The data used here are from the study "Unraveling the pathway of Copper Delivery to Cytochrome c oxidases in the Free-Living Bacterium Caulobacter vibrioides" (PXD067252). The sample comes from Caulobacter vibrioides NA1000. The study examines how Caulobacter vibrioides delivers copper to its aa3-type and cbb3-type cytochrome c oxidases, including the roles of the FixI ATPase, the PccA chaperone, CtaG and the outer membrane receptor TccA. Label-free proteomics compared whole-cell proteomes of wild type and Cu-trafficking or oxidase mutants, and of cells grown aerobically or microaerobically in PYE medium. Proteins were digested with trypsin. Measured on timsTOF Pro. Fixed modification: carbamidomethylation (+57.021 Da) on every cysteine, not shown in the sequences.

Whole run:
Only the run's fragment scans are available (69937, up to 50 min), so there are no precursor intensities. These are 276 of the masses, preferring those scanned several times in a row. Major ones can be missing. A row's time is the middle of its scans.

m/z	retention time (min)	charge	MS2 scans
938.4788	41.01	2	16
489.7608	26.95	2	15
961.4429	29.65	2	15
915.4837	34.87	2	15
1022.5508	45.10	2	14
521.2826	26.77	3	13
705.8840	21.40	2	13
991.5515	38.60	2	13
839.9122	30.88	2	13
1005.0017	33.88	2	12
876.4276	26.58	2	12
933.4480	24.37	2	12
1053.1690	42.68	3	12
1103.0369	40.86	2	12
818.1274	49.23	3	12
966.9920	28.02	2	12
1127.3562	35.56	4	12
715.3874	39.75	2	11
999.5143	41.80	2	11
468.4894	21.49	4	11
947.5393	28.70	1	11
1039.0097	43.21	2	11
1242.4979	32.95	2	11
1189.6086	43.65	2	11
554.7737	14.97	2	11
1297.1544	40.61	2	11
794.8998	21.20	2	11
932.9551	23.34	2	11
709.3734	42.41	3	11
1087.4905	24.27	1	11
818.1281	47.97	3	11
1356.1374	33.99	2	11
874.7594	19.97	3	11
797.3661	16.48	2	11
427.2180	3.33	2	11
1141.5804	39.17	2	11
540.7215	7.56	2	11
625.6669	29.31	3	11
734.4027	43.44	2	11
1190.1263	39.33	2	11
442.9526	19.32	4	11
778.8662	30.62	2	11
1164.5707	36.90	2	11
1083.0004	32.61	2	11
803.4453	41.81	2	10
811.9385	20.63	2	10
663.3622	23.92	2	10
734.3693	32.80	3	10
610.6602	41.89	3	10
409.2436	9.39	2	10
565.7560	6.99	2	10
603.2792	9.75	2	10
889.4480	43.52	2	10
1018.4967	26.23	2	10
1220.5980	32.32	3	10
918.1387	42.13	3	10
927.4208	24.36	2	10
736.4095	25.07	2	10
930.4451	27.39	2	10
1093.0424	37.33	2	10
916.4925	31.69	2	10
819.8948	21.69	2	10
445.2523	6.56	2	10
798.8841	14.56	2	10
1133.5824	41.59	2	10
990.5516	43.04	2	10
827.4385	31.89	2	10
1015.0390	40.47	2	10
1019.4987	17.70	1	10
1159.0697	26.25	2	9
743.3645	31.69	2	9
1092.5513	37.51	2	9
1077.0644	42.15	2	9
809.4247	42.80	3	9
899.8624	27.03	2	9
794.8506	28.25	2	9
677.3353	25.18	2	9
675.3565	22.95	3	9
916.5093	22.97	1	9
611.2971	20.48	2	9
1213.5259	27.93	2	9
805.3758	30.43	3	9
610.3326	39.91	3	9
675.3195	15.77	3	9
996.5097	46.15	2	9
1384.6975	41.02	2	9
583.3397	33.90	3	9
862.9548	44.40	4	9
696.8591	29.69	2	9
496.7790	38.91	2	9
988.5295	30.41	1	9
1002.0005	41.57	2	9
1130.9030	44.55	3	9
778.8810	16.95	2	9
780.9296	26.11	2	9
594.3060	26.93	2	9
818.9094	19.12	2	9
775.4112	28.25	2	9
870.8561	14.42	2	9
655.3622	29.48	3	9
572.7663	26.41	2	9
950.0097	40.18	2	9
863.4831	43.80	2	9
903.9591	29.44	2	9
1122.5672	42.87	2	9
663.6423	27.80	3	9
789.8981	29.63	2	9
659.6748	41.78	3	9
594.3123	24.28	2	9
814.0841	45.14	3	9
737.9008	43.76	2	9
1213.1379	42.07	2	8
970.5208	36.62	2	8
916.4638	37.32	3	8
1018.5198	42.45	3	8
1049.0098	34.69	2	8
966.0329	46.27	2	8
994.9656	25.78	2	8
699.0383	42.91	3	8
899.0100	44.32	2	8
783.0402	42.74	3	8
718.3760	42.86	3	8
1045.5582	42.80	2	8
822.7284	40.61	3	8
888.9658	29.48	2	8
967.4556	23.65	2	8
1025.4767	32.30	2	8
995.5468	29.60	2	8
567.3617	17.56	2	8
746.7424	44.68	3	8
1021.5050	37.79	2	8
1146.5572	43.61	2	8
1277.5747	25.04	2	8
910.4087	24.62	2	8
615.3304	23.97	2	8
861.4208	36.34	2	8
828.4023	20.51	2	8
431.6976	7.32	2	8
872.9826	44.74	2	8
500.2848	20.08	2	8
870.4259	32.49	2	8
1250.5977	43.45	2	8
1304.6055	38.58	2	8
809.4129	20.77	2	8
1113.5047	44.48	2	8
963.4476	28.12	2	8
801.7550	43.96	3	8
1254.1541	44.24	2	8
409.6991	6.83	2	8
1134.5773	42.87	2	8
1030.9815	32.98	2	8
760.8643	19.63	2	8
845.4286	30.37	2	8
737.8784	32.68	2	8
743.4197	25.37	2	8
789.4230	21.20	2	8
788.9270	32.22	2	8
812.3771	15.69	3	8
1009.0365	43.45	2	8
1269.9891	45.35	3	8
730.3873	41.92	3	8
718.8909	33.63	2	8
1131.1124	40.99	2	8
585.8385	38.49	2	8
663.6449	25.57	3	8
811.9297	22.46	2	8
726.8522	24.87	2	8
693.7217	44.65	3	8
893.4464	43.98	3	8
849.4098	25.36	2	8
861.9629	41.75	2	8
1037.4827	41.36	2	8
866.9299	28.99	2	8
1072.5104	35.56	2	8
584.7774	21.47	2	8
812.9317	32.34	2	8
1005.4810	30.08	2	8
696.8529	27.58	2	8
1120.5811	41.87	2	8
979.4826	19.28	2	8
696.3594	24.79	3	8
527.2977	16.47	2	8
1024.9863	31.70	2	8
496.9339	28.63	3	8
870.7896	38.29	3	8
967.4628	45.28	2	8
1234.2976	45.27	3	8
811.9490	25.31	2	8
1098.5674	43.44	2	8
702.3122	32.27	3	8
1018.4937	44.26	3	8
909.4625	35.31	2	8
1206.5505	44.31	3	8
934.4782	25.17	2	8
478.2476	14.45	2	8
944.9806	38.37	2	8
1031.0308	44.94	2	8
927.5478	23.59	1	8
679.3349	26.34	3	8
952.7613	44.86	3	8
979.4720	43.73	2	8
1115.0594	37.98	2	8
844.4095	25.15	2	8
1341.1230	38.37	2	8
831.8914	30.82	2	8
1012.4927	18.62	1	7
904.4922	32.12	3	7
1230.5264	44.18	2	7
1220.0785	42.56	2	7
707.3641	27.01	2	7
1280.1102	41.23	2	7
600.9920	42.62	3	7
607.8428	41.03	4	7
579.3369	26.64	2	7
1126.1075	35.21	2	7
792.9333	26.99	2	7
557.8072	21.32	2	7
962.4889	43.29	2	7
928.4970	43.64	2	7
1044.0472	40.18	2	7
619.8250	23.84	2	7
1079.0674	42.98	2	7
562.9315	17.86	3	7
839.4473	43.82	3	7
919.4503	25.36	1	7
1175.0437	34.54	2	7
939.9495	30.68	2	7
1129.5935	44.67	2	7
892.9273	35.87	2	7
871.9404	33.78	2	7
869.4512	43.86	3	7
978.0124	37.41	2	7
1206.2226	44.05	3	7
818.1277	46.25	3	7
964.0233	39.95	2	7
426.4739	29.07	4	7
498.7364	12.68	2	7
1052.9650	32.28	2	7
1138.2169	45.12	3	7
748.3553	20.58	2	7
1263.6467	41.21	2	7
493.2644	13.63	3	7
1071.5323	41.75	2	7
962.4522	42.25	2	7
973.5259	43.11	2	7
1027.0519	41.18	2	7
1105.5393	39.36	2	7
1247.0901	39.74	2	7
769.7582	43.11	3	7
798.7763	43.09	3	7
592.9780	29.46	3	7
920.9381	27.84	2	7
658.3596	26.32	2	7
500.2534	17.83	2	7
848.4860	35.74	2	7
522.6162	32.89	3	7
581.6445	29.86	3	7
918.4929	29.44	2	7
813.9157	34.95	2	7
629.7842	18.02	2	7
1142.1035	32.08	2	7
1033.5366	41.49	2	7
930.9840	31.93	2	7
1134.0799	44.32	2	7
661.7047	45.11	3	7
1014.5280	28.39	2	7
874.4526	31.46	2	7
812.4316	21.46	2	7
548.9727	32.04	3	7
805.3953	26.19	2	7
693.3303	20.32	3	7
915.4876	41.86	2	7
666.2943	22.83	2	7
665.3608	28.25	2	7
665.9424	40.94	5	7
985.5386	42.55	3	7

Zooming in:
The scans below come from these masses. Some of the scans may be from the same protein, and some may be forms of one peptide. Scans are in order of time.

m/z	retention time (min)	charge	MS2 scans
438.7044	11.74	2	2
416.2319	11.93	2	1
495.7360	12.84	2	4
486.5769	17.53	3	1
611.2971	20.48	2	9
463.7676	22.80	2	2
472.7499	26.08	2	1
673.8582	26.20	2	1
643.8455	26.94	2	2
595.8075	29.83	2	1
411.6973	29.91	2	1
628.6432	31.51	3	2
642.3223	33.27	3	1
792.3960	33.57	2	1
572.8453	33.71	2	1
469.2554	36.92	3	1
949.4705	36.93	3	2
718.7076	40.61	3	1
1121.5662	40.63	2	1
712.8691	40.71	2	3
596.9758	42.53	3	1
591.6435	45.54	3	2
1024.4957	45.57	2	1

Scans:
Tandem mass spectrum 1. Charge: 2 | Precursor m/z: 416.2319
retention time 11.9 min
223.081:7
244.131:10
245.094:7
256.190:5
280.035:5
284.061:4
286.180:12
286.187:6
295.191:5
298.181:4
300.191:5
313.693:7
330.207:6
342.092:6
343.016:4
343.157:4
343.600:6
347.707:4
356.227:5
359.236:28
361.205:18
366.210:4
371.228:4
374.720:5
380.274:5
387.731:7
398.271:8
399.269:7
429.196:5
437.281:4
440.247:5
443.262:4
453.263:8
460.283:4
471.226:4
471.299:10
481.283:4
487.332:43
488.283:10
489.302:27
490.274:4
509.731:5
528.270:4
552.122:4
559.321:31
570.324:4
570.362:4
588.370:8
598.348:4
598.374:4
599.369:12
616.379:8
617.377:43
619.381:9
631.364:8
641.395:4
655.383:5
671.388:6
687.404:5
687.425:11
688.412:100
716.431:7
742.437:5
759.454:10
Matched peaks: y3 (361.205), y4 (489.302), y5 (588.370), y6 2+ (330.207), y7 (716.431), b4 (343.157), b6 (570.324), y2-H2O (244.131), y5-H2O (570.362), y6-H2O (641.395)
What it could be: {"DGAVKVDK": "99%"}

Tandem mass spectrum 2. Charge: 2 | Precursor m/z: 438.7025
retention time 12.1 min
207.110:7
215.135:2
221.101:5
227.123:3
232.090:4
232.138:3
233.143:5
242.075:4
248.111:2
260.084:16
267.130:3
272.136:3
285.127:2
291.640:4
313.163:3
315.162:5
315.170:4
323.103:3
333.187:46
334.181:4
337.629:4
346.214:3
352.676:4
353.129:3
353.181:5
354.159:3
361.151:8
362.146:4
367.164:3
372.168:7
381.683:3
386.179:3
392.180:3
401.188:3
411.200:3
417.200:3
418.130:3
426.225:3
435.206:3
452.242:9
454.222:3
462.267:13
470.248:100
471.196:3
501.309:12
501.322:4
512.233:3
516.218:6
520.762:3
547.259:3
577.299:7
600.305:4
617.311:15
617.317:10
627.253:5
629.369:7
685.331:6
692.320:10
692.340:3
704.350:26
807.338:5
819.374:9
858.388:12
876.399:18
Matched peaks: y2 (232.138), y3 (333.187), y4 (470.248), y5 (617.317), y6 (704.350), y6 2+ (352.676), y7 (819.374), b3 (260.084), y4-H2O (452.242), y7-H2O 2+ (401.188), b3-H2O (242.075), b6-H2O (627.253), a3 (232.090), precursor (876.399), internal SFH (372.168), internal FHT (386.179)
What it could be: {"GDSFHTGR": "99%"}

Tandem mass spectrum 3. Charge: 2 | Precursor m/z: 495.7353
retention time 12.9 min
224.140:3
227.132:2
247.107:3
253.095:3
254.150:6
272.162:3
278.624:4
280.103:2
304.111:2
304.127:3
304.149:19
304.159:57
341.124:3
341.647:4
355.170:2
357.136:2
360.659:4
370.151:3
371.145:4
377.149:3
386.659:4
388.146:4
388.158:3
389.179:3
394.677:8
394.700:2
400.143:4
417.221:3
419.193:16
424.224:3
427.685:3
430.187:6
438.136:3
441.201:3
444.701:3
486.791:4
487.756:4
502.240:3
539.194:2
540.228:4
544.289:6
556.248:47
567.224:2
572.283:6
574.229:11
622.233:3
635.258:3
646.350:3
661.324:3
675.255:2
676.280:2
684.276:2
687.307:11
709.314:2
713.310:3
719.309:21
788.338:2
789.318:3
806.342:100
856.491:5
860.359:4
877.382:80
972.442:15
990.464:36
Matched peaks: y2 (304.159), y3 (419.193), y4 (556.248), y4 2+ (278.624), y5 (719.309), y6 (806.342), y7 (877.382), b3 (272.162), b5 (572.283), b6 (687.307), y6-H2O (788.338), y6-NH3 (789.318), y6-H2O 2+ (394.677), y7-NH3 (860.359), y7-H2O 2+ (430.187), b3-H2O (254.150), b4-H2O (417.221), a5 (544.289), precursor (990.464), internal HD (253.095)
What it could be: {"LASYHDER": "99%"}

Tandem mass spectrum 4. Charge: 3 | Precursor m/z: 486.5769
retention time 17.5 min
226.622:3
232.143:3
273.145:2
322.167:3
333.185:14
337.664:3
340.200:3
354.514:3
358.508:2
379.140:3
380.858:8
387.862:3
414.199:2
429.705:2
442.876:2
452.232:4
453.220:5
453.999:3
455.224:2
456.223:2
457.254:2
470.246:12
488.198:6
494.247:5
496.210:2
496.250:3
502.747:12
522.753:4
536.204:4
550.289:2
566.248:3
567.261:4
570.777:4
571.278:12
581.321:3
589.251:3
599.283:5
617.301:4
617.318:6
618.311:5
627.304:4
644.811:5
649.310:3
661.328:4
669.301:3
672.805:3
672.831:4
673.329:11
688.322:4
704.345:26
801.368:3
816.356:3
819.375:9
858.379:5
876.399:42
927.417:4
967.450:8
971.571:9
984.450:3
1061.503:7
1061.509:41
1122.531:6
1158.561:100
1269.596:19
Compared with scan 2, the neutral mass is about 581.32 Da heavier. Shared peaks include scan 2's y2, y3, y4, y5, y6 and y7.
Matched peaks: y2 (232.143), y3 (333.185), y4 (470.246), y5 (617.318), y6 (704.345), y7 (819.375), y8 (876.399), y9 2+ (502.747), y10 (1061.509), y11 (1158.561), y13 2+ (672.805), y4-H2O (452.232), y4-NH3 (453.220), y4-H2O 2+ (226.622), y7-H2O (801.368), y8-H2O (858.379), y8-H2O 2+ (429.705), y10-NH3 2+ (522.753), y11-H2O 2+ (570.777), y11-NH3 2+ (571.278), y12-H2O (1269.596), internal PGKG (340.200), internal PGKGD (455.224)
What it could be: {"LGEPGKGDSFHTGR": "99%"}

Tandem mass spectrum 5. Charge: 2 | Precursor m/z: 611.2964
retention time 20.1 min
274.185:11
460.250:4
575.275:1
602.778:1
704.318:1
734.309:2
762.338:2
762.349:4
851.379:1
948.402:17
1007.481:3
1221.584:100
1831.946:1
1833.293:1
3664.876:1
Matched peaks: y2 (274.185), y4 (460.250), y5 (575.275), y6 (704.318), y7 (851.379), y8 (1007.481), b6 (762.338), b8 (948.402), precursor-NH3 2+ (602.778), precursor (1221.584)
What it could be: {"VDRFEDADVR": "99%"}

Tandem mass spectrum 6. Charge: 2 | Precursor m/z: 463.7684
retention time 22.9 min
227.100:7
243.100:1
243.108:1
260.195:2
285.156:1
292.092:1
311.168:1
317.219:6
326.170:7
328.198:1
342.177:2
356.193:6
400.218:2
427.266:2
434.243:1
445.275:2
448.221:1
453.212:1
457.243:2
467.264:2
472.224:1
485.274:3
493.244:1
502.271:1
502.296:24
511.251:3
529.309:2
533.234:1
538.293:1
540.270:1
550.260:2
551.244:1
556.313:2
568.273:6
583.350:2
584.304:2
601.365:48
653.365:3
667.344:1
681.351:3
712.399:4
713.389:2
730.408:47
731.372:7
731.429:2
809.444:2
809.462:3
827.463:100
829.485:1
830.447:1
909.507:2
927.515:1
Matched peaks: y2 (260.195), y3 (317.219), y4 (445.275), y5 (502.296), y6 (601.365), y7 (730.408), y8 (827.463), b3 (326.170), b7 (667.344), y4-H2O (427.266), y5-NH3 (485.274), y7-H2O (712.399), y7-NH3 (713.389), y8-H2O (809.444), internal PE (227.100), internal GQG (243.108), internal VGQ (285.156), internal VGQG (342.177), internal GQGI (356.193), internal PEVGQ (511.251), internal PEVGQG (568.273)
What it could be: {"VPEVGQGIK": "99%"}

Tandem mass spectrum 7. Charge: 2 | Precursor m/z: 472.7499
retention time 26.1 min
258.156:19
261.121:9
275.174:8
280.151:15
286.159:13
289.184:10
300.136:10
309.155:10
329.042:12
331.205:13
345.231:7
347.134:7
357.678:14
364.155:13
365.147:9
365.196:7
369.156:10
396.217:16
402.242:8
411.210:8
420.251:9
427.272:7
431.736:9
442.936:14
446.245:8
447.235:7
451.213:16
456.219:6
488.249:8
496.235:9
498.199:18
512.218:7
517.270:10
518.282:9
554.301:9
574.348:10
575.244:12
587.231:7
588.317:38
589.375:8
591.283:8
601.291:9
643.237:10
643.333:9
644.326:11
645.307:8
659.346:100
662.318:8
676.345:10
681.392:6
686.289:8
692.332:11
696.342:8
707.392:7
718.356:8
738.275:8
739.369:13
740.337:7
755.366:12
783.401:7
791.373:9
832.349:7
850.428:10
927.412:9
Matched peaks: y3 (331.205), y4 (446.245), y5 (517.270), y6 (588.317), y7 (659.346), b2 (286.159), a2 (258.156)
What it could be: {"VWAAADVGR": "85%"}

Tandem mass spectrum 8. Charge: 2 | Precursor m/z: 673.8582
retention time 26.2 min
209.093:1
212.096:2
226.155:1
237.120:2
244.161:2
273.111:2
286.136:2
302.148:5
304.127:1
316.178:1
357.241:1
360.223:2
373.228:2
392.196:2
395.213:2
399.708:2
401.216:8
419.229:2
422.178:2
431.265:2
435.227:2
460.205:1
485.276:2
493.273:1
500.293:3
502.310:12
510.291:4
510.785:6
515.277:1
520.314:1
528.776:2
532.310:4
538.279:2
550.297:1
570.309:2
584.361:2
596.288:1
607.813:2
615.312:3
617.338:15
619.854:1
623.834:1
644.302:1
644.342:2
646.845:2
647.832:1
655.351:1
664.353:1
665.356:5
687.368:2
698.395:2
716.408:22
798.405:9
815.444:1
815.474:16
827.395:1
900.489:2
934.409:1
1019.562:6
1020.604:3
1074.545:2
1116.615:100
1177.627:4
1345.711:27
Matched peaks: y5 (502.310), y6 (617.338), y7 (716.408), y8 (815.474), y10 (1019.562), y10 2+ (510.291), y11 (1116.615), y7-H2O (698.395), y11-NH3 2+ (550.297), b8-H2O (827.395), internal PGF (302.148), internal PGFV (401.216), internal PGFVVD (615.312)
What it could be: {"TEPGFVVDAAGKR": "99%"}

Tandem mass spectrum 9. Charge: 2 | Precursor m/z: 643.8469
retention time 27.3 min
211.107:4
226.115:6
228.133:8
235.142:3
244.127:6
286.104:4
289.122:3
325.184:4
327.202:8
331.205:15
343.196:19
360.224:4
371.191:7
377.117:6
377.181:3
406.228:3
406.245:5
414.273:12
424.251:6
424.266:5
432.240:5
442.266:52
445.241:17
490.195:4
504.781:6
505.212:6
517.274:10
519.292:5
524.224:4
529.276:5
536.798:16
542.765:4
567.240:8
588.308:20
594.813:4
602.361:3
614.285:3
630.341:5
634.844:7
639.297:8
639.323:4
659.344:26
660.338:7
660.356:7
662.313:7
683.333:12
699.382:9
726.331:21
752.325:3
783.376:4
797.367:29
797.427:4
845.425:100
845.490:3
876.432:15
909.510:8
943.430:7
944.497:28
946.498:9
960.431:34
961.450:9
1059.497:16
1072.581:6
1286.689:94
Relative to scan 7, this peptide measures about 342.19 Da heavier. The peaks in common include scan 7's y3, y5, y6 and y7.
Matched peaks: y3 (331.205), y5 (517.274), y6 (588.308), y7 (659.344), y8 (845.425), y9 (944.497), y10 (1072.581), y10 2+ (536.798), b3 (343.196), b4 (442.266), b6 (699.382), b3-H2O (325.184), b4-H2O (424.251), a4 (414.273), precursor-H2O 2+ (634.844), precursor (1286.689), internal DK (244.127), internal DKVW (529.276)
What it could be: {"VDKVWAAADVGR": "99%"}
Probably mixed in: LNVYASAEYEK/2 at m/z 643.82, with b2 (228.133), b3 (327.202), y5 (639.297), y6 (726.331), y7 (797.367), y8 (960.431), y9 (1059.497)

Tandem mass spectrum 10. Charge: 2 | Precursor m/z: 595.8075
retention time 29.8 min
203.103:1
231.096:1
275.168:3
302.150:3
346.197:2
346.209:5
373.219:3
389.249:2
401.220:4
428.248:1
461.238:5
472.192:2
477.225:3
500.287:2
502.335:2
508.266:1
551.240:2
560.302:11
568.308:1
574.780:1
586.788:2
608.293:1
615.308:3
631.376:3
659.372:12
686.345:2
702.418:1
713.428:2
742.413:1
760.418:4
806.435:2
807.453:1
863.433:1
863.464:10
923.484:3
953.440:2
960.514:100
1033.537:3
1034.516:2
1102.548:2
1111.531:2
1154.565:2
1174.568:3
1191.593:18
Compared with scan 8, this peptide measures about 156.10 Da lighter. Shifted by that mass: scan 8's y5 to 346.209 (y4 here), y6 to 461.238 (y5 here), y7 to 560.302 (y6 here), y8 to 659.372 (y7 here), y10 to 863.464 (y9 here).
Matched peaks: y3 (275.168), y4 (346.209), y5 (461.238), y6 (560.302), y7 (659.372), y8 (806.435), y9 (863.464), y10 (960.514), b2 (231.096), a2 (203.103), internal PGF (302.150), internal PGFV (401.220), internal PGFVV (500.287)
What it could be: {"TEPGFVVDAAGK": "99%"}

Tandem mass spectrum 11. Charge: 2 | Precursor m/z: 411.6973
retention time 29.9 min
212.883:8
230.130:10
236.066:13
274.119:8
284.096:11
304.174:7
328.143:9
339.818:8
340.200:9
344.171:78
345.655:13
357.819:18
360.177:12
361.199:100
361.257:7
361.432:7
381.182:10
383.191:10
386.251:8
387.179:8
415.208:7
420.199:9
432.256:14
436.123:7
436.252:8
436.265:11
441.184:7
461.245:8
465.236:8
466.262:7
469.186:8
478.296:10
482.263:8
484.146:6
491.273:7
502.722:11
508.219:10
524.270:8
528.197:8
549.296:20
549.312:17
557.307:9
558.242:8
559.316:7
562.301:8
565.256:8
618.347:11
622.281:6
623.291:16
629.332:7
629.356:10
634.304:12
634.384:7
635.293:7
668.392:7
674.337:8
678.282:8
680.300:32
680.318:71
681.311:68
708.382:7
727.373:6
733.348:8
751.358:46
Matched peaks: y2 (361.199), y4 (623.291), y5 (680.318), y6 (751.358), y2-NH3 (344.171), y6-H2O (733.348)
What it could be: {"AAGFDWR": "98%"}

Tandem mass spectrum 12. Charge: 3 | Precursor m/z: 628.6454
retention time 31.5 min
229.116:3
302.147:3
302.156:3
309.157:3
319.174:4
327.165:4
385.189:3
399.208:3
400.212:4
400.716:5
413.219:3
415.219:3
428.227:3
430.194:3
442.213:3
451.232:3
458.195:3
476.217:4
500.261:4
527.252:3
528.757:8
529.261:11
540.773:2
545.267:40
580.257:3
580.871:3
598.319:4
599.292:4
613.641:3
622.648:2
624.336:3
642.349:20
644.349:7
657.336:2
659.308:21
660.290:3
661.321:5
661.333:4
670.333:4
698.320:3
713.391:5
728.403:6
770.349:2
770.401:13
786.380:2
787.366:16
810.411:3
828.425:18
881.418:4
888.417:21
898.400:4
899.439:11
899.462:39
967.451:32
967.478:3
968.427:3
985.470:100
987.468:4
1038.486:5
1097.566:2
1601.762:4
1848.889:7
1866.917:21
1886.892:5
Matched peaks: y3 (319.174), y5 (545.267), y6 (659.308), y7 (787.366), y8 (888.417), y9 (985.470), y10 2+ (528.757), b4 (400.212), b5 (529.261), b6 (642.349), b7 (828.425), b8 (899.462), b10 (1097.566), b12 2+ (670.333), y3-NH3 (302.147), y5-H2O (527.252), y7-NH3 (770.349), y7-H2O 2+ (385.189), y9-H2O (967.451), y9-NH3 (968.427), y10-H2O (1038.486), b6-H2O (624.336), b7-H2O (810.411), b10-NH3 2+ (540.773), b12-H2O 2+ (661.333), precursor-H2O 3+ (622.648), internal VE (229.116), internal PTQ-H2O (309.157), internal PTQ (327.165)
What it could be: {"DGKVEIWAPTQNPESGR": "99%"}

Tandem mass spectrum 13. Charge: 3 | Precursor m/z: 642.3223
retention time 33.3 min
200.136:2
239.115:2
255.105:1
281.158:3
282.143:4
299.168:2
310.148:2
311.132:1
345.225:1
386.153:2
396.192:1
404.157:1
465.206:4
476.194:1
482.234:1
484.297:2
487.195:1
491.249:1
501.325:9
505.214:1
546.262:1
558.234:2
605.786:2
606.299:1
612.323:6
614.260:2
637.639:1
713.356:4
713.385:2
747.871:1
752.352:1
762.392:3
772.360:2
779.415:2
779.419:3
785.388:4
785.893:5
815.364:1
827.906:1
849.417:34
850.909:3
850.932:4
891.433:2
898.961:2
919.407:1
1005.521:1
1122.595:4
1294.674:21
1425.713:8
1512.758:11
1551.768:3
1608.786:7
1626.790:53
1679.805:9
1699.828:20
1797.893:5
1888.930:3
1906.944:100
Matched peaks: y4 (501.325), y6 (779.415), y9 (1122.595), y10 2+ (612.323), y11 (1294.674), y12 (1425.713), y12 2+ (713.356), y13 (1512.758), y14 2+ (785.388), y15 (1626.790), y16 2+ (849.417), b3 (299.168), y4-NH3 (484.297), y6-NH3 (762.392), y7-NH3 (891.433), y13-H2O 2+ (747.871), y14-H2O (1551.768), y15-H2O (1608.786), y16-H2O (1679.805), b3-H2O (281.158), b3-NH3 (282.143), b5-NH3 (396.192), b6-H2O (482.234), b7-NH3 (614.260), a2 (200.136), y14 2+ isotope (785.893)
What it could be: {"QVAGGSMATTLEYDGLRR": "99%"}

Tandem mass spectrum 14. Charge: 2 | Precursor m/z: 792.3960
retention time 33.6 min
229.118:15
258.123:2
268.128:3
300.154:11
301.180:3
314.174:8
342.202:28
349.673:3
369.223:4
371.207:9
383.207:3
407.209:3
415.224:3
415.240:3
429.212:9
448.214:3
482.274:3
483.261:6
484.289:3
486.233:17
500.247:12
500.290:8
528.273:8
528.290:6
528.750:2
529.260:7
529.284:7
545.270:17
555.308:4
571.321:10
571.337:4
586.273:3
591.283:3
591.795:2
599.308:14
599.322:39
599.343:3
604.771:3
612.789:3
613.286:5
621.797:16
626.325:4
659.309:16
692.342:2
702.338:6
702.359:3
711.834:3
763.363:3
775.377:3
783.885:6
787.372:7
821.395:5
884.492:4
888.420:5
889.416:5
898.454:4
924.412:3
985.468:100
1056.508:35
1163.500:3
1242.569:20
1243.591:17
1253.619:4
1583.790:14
Against scan 12, this peptide measures about 300.14 Da lighter. Recurring here: scan 12's y5, y6, y7, y8, y9 and y10 2+. Shifted by that mass: scan 12's b5 to 229.118 (b2 here), b7 to 528.290 (b4 here), b8 to 599.322 (b5 here).
Matched peaks: y4 (448.214), y5 (545.270), y6 (659.309), y7 (787.372), y8 (888.420), y9 (985.468), y10 (1056.508), y10 2+ (528.750), y11 (1242.569), y11 2+ (621.797), b2 (229.118), b3 (342.202), b4 (528.290), b5 (599.322), y11-H2O 2+ (612.789), y11-NH3 2+ (613.286), a4 (500.290), a5 (571.321), precursor-NH3 2+ (783.885), precursor (1583.790), internal WA (258.123), internal IWA (371.207), internal EIW (429.212), internal EIWA (500.247), y8 isotope (889.416)
What it could be: {"VEIWAPTQNPESGR": "99%"}

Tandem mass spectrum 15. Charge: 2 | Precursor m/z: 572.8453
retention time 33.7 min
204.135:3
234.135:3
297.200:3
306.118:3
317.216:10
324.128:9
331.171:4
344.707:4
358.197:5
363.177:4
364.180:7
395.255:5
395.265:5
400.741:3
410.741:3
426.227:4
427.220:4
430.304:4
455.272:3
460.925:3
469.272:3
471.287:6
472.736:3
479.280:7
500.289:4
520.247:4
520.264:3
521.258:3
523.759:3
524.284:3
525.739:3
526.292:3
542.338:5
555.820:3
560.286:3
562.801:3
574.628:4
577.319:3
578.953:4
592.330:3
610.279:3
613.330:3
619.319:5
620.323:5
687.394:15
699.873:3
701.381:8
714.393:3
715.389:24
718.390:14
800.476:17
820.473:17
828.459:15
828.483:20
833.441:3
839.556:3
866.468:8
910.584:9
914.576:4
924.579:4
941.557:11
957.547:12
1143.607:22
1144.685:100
Matched peaks: y2 (204.135), y3 (317.216), y4 (430.304), b6 (715.389), b6 2+ (358.197), b7 (828.483), b8 (941.557), b8 2+ (471.287), a6 (687.394), a7 (800.476), precursor (1144.685)
What it could be: {"DPKAFRIIGK": "90%"}

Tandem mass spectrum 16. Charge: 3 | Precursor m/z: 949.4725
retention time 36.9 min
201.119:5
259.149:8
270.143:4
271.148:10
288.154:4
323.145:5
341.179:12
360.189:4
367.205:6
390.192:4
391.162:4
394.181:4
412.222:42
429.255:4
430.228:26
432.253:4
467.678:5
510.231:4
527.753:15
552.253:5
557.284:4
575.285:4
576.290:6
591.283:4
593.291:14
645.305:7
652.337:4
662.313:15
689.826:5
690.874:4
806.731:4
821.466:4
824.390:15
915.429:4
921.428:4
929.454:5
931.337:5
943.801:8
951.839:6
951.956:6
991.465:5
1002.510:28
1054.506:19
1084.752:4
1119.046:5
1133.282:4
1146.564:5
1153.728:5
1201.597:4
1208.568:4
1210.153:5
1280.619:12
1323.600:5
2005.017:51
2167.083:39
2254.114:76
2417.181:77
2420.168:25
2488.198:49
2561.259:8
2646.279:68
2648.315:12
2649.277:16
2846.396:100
Matched peaks: y9 (1054.506), y9 2+ (527.753), y18 2+ (1002.510), y19 (2167.083), y20 (2254.114), y21 (2417.181), y22 (2488.198), y24 (2646.279), b3 (288.154), b5 (430.228), b6 (593.291), b21 2+ (1146.564), y20-NH3 2+ (1119.046), b3-H2O (270.143), b4-H2O (341.179), b5-H2O (412.222), b6-H2O (575.285), b7-H2O (662.313), precursor-NH3 3+ (943.801), precursor (2846.396)
What it could be: {"TVSAAYSYPFIAHAALEPQNCTAHVK": "90%"}

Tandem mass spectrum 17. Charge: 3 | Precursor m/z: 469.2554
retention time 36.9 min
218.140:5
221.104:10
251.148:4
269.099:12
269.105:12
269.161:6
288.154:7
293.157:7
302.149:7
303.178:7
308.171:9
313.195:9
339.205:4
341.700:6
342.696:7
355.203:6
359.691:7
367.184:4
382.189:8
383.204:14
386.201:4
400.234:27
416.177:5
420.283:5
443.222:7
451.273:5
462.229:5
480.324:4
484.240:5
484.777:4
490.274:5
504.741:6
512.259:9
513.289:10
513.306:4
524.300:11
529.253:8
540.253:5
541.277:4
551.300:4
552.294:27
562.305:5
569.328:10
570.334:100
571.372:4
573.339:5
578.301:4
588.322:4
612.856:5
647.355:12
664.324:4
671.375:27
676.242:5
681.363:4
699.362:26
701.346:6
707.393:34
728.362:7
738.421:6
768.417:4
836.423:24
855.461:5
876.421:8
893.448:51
Matched peaks: y3 (303.178), y4 (400.234), y6 (570.334), y7 (707.393), y11 2+ (569.328), b2 (269.105), b3 (382.189), b5 (552.294), b6 (699.362), b7 (836.423), b8 (893.448), y4-NH3 (383.204), a5 (524.300), internal HGL (308.171)
What it could be: {"HMLGLFHGLPGAR": "99%"}

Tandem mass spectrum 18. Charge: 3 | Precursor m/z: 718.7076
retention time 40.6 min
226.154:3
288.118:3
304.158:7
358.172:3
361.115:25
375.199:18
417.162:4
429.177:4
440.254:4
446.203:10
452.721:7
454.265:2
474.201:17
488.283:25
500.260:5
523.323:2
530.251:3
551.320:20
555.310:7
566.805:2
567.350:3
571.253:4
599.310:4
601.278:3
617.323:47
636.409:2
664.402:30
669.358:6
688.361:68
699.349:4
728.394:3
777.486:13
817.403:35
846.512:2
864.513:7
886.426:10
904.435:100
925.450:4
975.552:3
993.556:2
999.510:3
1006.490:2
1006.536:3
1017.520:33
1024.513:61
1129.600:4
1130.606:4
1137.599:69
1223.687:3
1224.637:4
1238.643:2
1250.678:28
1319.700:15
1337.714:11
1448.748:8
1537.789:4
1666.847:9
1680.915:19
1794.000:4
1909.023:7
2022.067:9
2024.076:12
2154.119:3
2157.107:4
Matched peaks: y2 (304.158), y3 (375.199), y4 (488.283), y5 (617.323), y6 (688.361), y7 (817.403), y8 (904.435), y8 2+ (452.721), y9 (1017.520), y10 (1130.606), y13 2+ (728.394), y15 (1680.915), y16 (1794.000), y17 (1909.023), b3 (361.115), b4 (474.201), b5 (571.253), b6 (699.349), b8 (925.450), b9 (1024.513), b10 (1137.599), b11 (1250.678), b12 (1337.714), b12 2+ (669.358), b14 (1537.789), b15 (1666.847), y3-NH3 (358.172), y5-H2O (599.310), y8-H2O (886.426), y9-H2O (999.510), y9-H2O 2+ (500.260), b12-H2O (1319.700), b13-H2O (1448.748), a4 (446.203), precursor (2154.119), internal PK (226.154), internal SEA (288.118), internal SEAE (417.162), internal DLPK (454.265), internal PKPEV (551.320), internal PKPEVL (664.402)
What it could be: {"MNDLPKPEVLISEAEIAER": "99%"}

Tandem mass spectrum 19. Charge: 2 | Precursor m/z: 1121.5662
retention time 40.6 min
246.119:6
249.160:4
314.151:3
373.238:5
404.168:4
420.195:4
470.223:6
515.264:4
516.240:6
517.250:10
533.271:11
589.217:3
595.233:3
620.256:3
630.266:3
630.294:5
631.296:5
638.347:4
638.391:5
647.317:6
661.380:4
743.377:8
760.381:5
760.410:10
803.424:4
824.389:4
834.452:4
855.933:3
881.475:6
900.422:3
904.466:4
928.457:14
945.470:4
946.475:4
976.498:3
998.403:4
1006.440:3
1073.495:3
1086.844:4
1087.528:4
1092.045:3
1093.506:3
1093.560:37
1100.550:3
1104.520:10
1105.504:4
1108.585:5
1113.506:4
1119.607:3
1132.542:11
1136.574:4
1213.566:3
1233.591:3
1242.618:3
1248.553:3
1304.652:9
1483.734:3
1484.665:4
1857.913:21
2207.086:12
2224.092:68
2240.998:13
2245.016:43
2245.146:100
Matched peaks: y6 (638.391), y8 (881.475), y10 (1093.560), b4 (420.195), b5 (533.271), b6 (647.317), b7 (760.410), b9 (945.470), b5-H2O (515.264), b5-NH3 (516.240), b6-NH3 (630.294), b7-NH3 (743.377), b9-NH3 (928.457), b11-NH3 (1132.542), b9 isotope (946.475)
What it could be: {"QYGAINLGQGFPDDQGPLPVR": "90%"}

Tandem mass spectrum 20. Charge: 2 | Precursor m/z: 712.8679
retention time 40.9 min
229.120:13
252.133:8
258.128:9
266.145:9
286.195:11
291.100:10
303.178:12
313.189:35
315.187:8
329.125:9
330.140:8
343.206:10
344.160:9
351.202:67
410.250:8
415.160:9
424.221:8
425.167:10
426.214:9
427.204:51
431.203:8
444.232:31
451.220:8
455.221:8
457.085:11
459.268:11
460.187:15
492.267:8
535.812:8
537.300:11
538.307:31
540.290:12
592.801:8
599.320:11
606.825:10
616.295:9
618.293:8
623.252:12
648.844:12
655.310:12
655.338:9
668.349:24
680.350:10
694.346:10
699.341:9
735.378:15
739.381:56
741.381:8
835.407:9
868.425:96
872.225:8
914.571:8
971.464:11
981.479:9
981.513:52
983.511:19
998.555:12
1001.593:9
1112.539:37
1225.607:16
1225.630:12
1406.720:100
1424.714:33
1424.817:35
Matched peaks: y4 (537.300), y5 (668.349), y6 (739.381), y7 (868.425), y8 (981.513), y9 (1112.539), y10 (1225.630), y11 2+ (648.844), b3 (313.189), b4 (444.232), b4-H2O (426.214), b4-NH3 (427.204), b5-NH3 (540.290), internal EAMQ (460.187)
What it could be: {"QALMIEAMQYVK": "99%"}

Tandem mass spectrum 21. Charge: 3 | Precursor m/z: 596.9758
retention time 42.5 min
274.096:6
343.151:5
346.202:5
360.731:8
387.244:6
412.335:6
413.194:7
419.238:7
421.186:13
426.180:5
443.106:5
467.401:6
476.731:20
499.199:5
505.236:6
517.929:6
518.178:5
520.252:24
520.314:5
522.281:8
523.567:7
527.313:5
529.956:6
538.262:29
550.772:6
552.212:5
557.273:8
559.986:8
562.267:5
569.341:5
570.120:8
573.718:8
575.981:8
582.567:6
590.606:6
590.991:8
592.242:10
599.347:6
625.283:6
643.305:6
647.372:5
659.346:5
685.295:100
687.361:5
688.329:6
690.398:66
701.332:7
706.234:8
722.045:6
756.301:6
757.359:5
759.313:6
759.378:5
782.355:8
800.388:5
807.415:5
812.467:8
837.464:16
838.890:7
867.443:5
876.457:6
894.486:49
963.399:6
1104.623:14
Matched peaks: y6 (690.398), y7 (837.464), y7 2+ (419.238), y8 (894.486), y10 (1104.623), b5 (538.262), b6 (685.295), b6 2+ (343.151), b7 (782.355), b9 2+ (476.731), y8-H2O (876.457), b4-H2O (421.186), b5-H2O (520.252)
What it could be: {"HDVSVM(+15.99)PLGFPTGFLR": "90%"}

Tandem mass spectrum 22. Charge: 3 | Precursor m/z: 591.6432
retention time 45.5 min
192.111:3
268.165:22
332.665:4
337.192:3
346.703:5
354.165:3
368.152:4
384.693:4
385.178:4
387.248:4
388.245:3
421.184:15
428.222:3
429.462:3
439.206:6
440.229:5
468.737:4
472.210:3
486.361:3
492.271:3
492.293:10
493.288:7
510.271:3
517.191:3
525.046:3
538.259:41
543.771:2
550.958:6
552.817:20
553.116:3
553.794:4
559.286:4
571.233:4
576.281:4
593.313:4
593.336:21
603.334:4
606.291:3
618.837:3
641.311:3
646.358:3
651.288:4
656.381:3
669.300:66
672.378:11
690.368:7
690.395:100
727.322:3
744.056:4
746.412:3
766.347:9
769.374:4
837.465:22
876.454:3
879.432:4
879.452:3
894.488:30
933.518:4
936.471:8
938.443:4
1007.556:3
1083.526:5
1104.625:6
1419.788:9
Relative to scan 21, the neutral mass is about 16.00 Da lighter. Shared peaks include that scan's b5, y6, y7, y8 and y10. Moved by the same mass, divided by the ion's charge: scan 21's b6 to 669.300, b7 to 766.347, b9 2+ to 468.737.
Matched peaks: y4 (492.293), y5 (593.336), y6 (690.395), y7 (837.465), y8 (894.488), y9 (1007.556), y10 (1104.625), y10 2+ (552.817), b5 (538.259), b6 (669.300), b7 (766.347), b8 (879.432), b8 2+ (440.229), b9 (936.471), b9 2+ (468.737), b10 (1083.526), b12 2+ (641.311), y6-H2O (672.378), y6-NH3 2+ (337.192), b4-H2O (421.184), b6-H2O (651.288), a5 (510.271), internal PLG (268.165)
What it could be: {"HDVSVMPLGFPTGFLR": "99%"}

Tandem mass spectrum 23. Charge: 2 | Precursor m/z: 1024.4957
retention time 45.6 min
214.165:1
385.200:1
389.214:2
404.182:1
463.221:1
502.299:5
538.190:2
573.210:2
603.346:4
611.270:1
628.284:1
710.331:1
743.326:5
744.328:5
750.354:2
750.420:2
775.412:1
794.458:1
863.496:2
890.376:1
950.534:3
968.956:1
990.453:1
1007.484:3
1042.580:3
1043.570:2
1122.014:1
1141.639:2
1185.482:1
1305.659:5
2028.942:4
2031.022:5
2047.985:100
Matched peaks: y3 (389.214), y4 (502.299), y5 (603.346), y6 (750.420), y7 (863.496), y8 (950.534), y11 (1305.659), b6 (628.284), b7 (743.326), b11 (1185.482), b6-NH3 (611.270), precursor (2047.985)
What it could be: {"IGVDDQDPEESLFTLVDR": "90%"}
Probably mixed in: VLM(+15.99)QDFTGVPAVVDLAAMR/2 at m/z 1025.03, with b6 (750.354), y7 (775.412), b9 (1007.484), y11 (1141.639)

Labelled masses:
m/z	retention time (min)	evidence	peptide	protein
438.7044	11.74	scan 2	GDSFHTGR	Membrane-bound aldehyde dehydrogenase, large subunit (A0A0H3CA84)
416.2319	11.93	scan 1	DGAVKVDK	Membrane-bound aldehyde dehydrogenase, large subunit (A0A0H3CA84)
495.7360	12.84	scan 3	LASYHDER	Hypoxanthine-guanine phosphoribosyltransferase (A0A0H3CA25)
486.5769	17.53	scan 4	LGEPGKGDSFHTGR	Membrane-bound aldehyde dehydrogenase, large subunit (A0A0H3CA84)
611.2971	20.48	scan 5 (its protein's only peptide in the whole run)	VDRFEDADVR	Rod shape-determining protein MreD (A0A0H3C8E0) (rests on one peptide)
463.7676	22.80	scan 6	VPEVGQGIK	Membrane-bound aldehyde dehydrogenase, large subunit (A0A0H3CA84)
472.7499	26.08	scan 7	VWAAADVGR	Membrane-bound aldehyde dehydrogenase, large subunit (A0A0H3CA84)
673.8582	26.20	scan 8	TEPGFVVDAAGKR	Membrane-bound aldehyde dehydrogenase, large subunit (A0A0H3CA84)
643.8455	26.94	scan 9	VDKVWAAADVGR	Membrane-bound aldehyde dehydrogenase, large subunit (A0A0H3CA84)
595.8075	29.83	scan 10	TEPGFVVDAAGK	Membrane-bound aldehyde dehydrogenase, large subunit (A0A0H3CA84)
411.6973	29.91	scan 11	AAGFDWR	leuC
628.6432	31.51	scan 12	DGKVEIWAPTQNPESGR	Membrane-bound aldehyde dehydrogenase, large subunit (A0A0H3CA84)
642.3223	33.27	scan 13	QVAGGSMATTLEYDGLRR	Membrane-bound aldehyde dehydrogenase, large subunit (A0A0H3CA84)
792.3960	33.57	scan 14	VEIWAPTQNPESGR	Membrane-bound aldehyde dehydrogenase, large subunit (A0A0H3CA84)
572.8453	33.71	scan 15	DPKAFRIIGK	Membrane-bound aldehyde dehydrogenase, large subunit (A0A0H3CA84)
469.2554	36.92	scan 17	HMLGLFHGLPGAR	dusA
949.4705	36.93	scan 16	TVSAAYSYPFIAHAALEPQNCTAHVK	Membrane-bound aldehyde dehydrogenase, large subunit (A0A0H3CA84)
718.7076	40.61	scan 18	MNDLPKPEVLISEAEIAER	Hypoxanthine-guanine phosphoribosyltransferase (A0A0H3CA25)
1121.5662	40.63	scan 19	QYGAINLGQGFPDDQGPLPVR	Aspartate aminotransferase (A0A0H3C4K9)
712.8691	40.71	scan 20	QALMIEAMQYVK	Glycosyltransferase (A0A0H3C5G2)
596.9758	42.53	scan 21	HDVSVM(+15.99)PLGFPTGFLR	Membrane-bound aldehyde dehydrogenase, large subunit (A0A0H3CA84)
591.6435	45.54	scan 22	HDVSVMPLGFPTGFLR	Membrane-bound aldehyde dehydrogenase, large subunit (A0A0H3CA84)
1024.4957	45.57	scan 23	IGVDDQDPEESLFTLVDR	dusA

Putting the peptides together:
- Scans 1, 2, 4, 6, 7, 8, 9, 10, 12, 13, 14, 15, 16, 21 and 22: 14 peptides of Membrane-bound aldehyde dehydrogenase, large subunit (CCNA_02352, A0A0H3CA84). These scans cover residues 61-69, 102-119, 145-157, 183-192, 332-374, 492-507, 547-560 and 606-622 of its 724 residues.
- Scans 3 and 18: 2 peptides of Hypoxanthine-guanine phosphoribosyltransferase (CCNA_02297, A0A0H3CA25). These scans cover residues 18-36 and 86-93 of its 193 residues.
- Scans 17 and 23: 2 peptides of tRNA-dihydrouridine(20/20a) synthase (dusA, A0A0H3C7X0). These scans cover residues 141-158 and 287-299 of its 341 residues.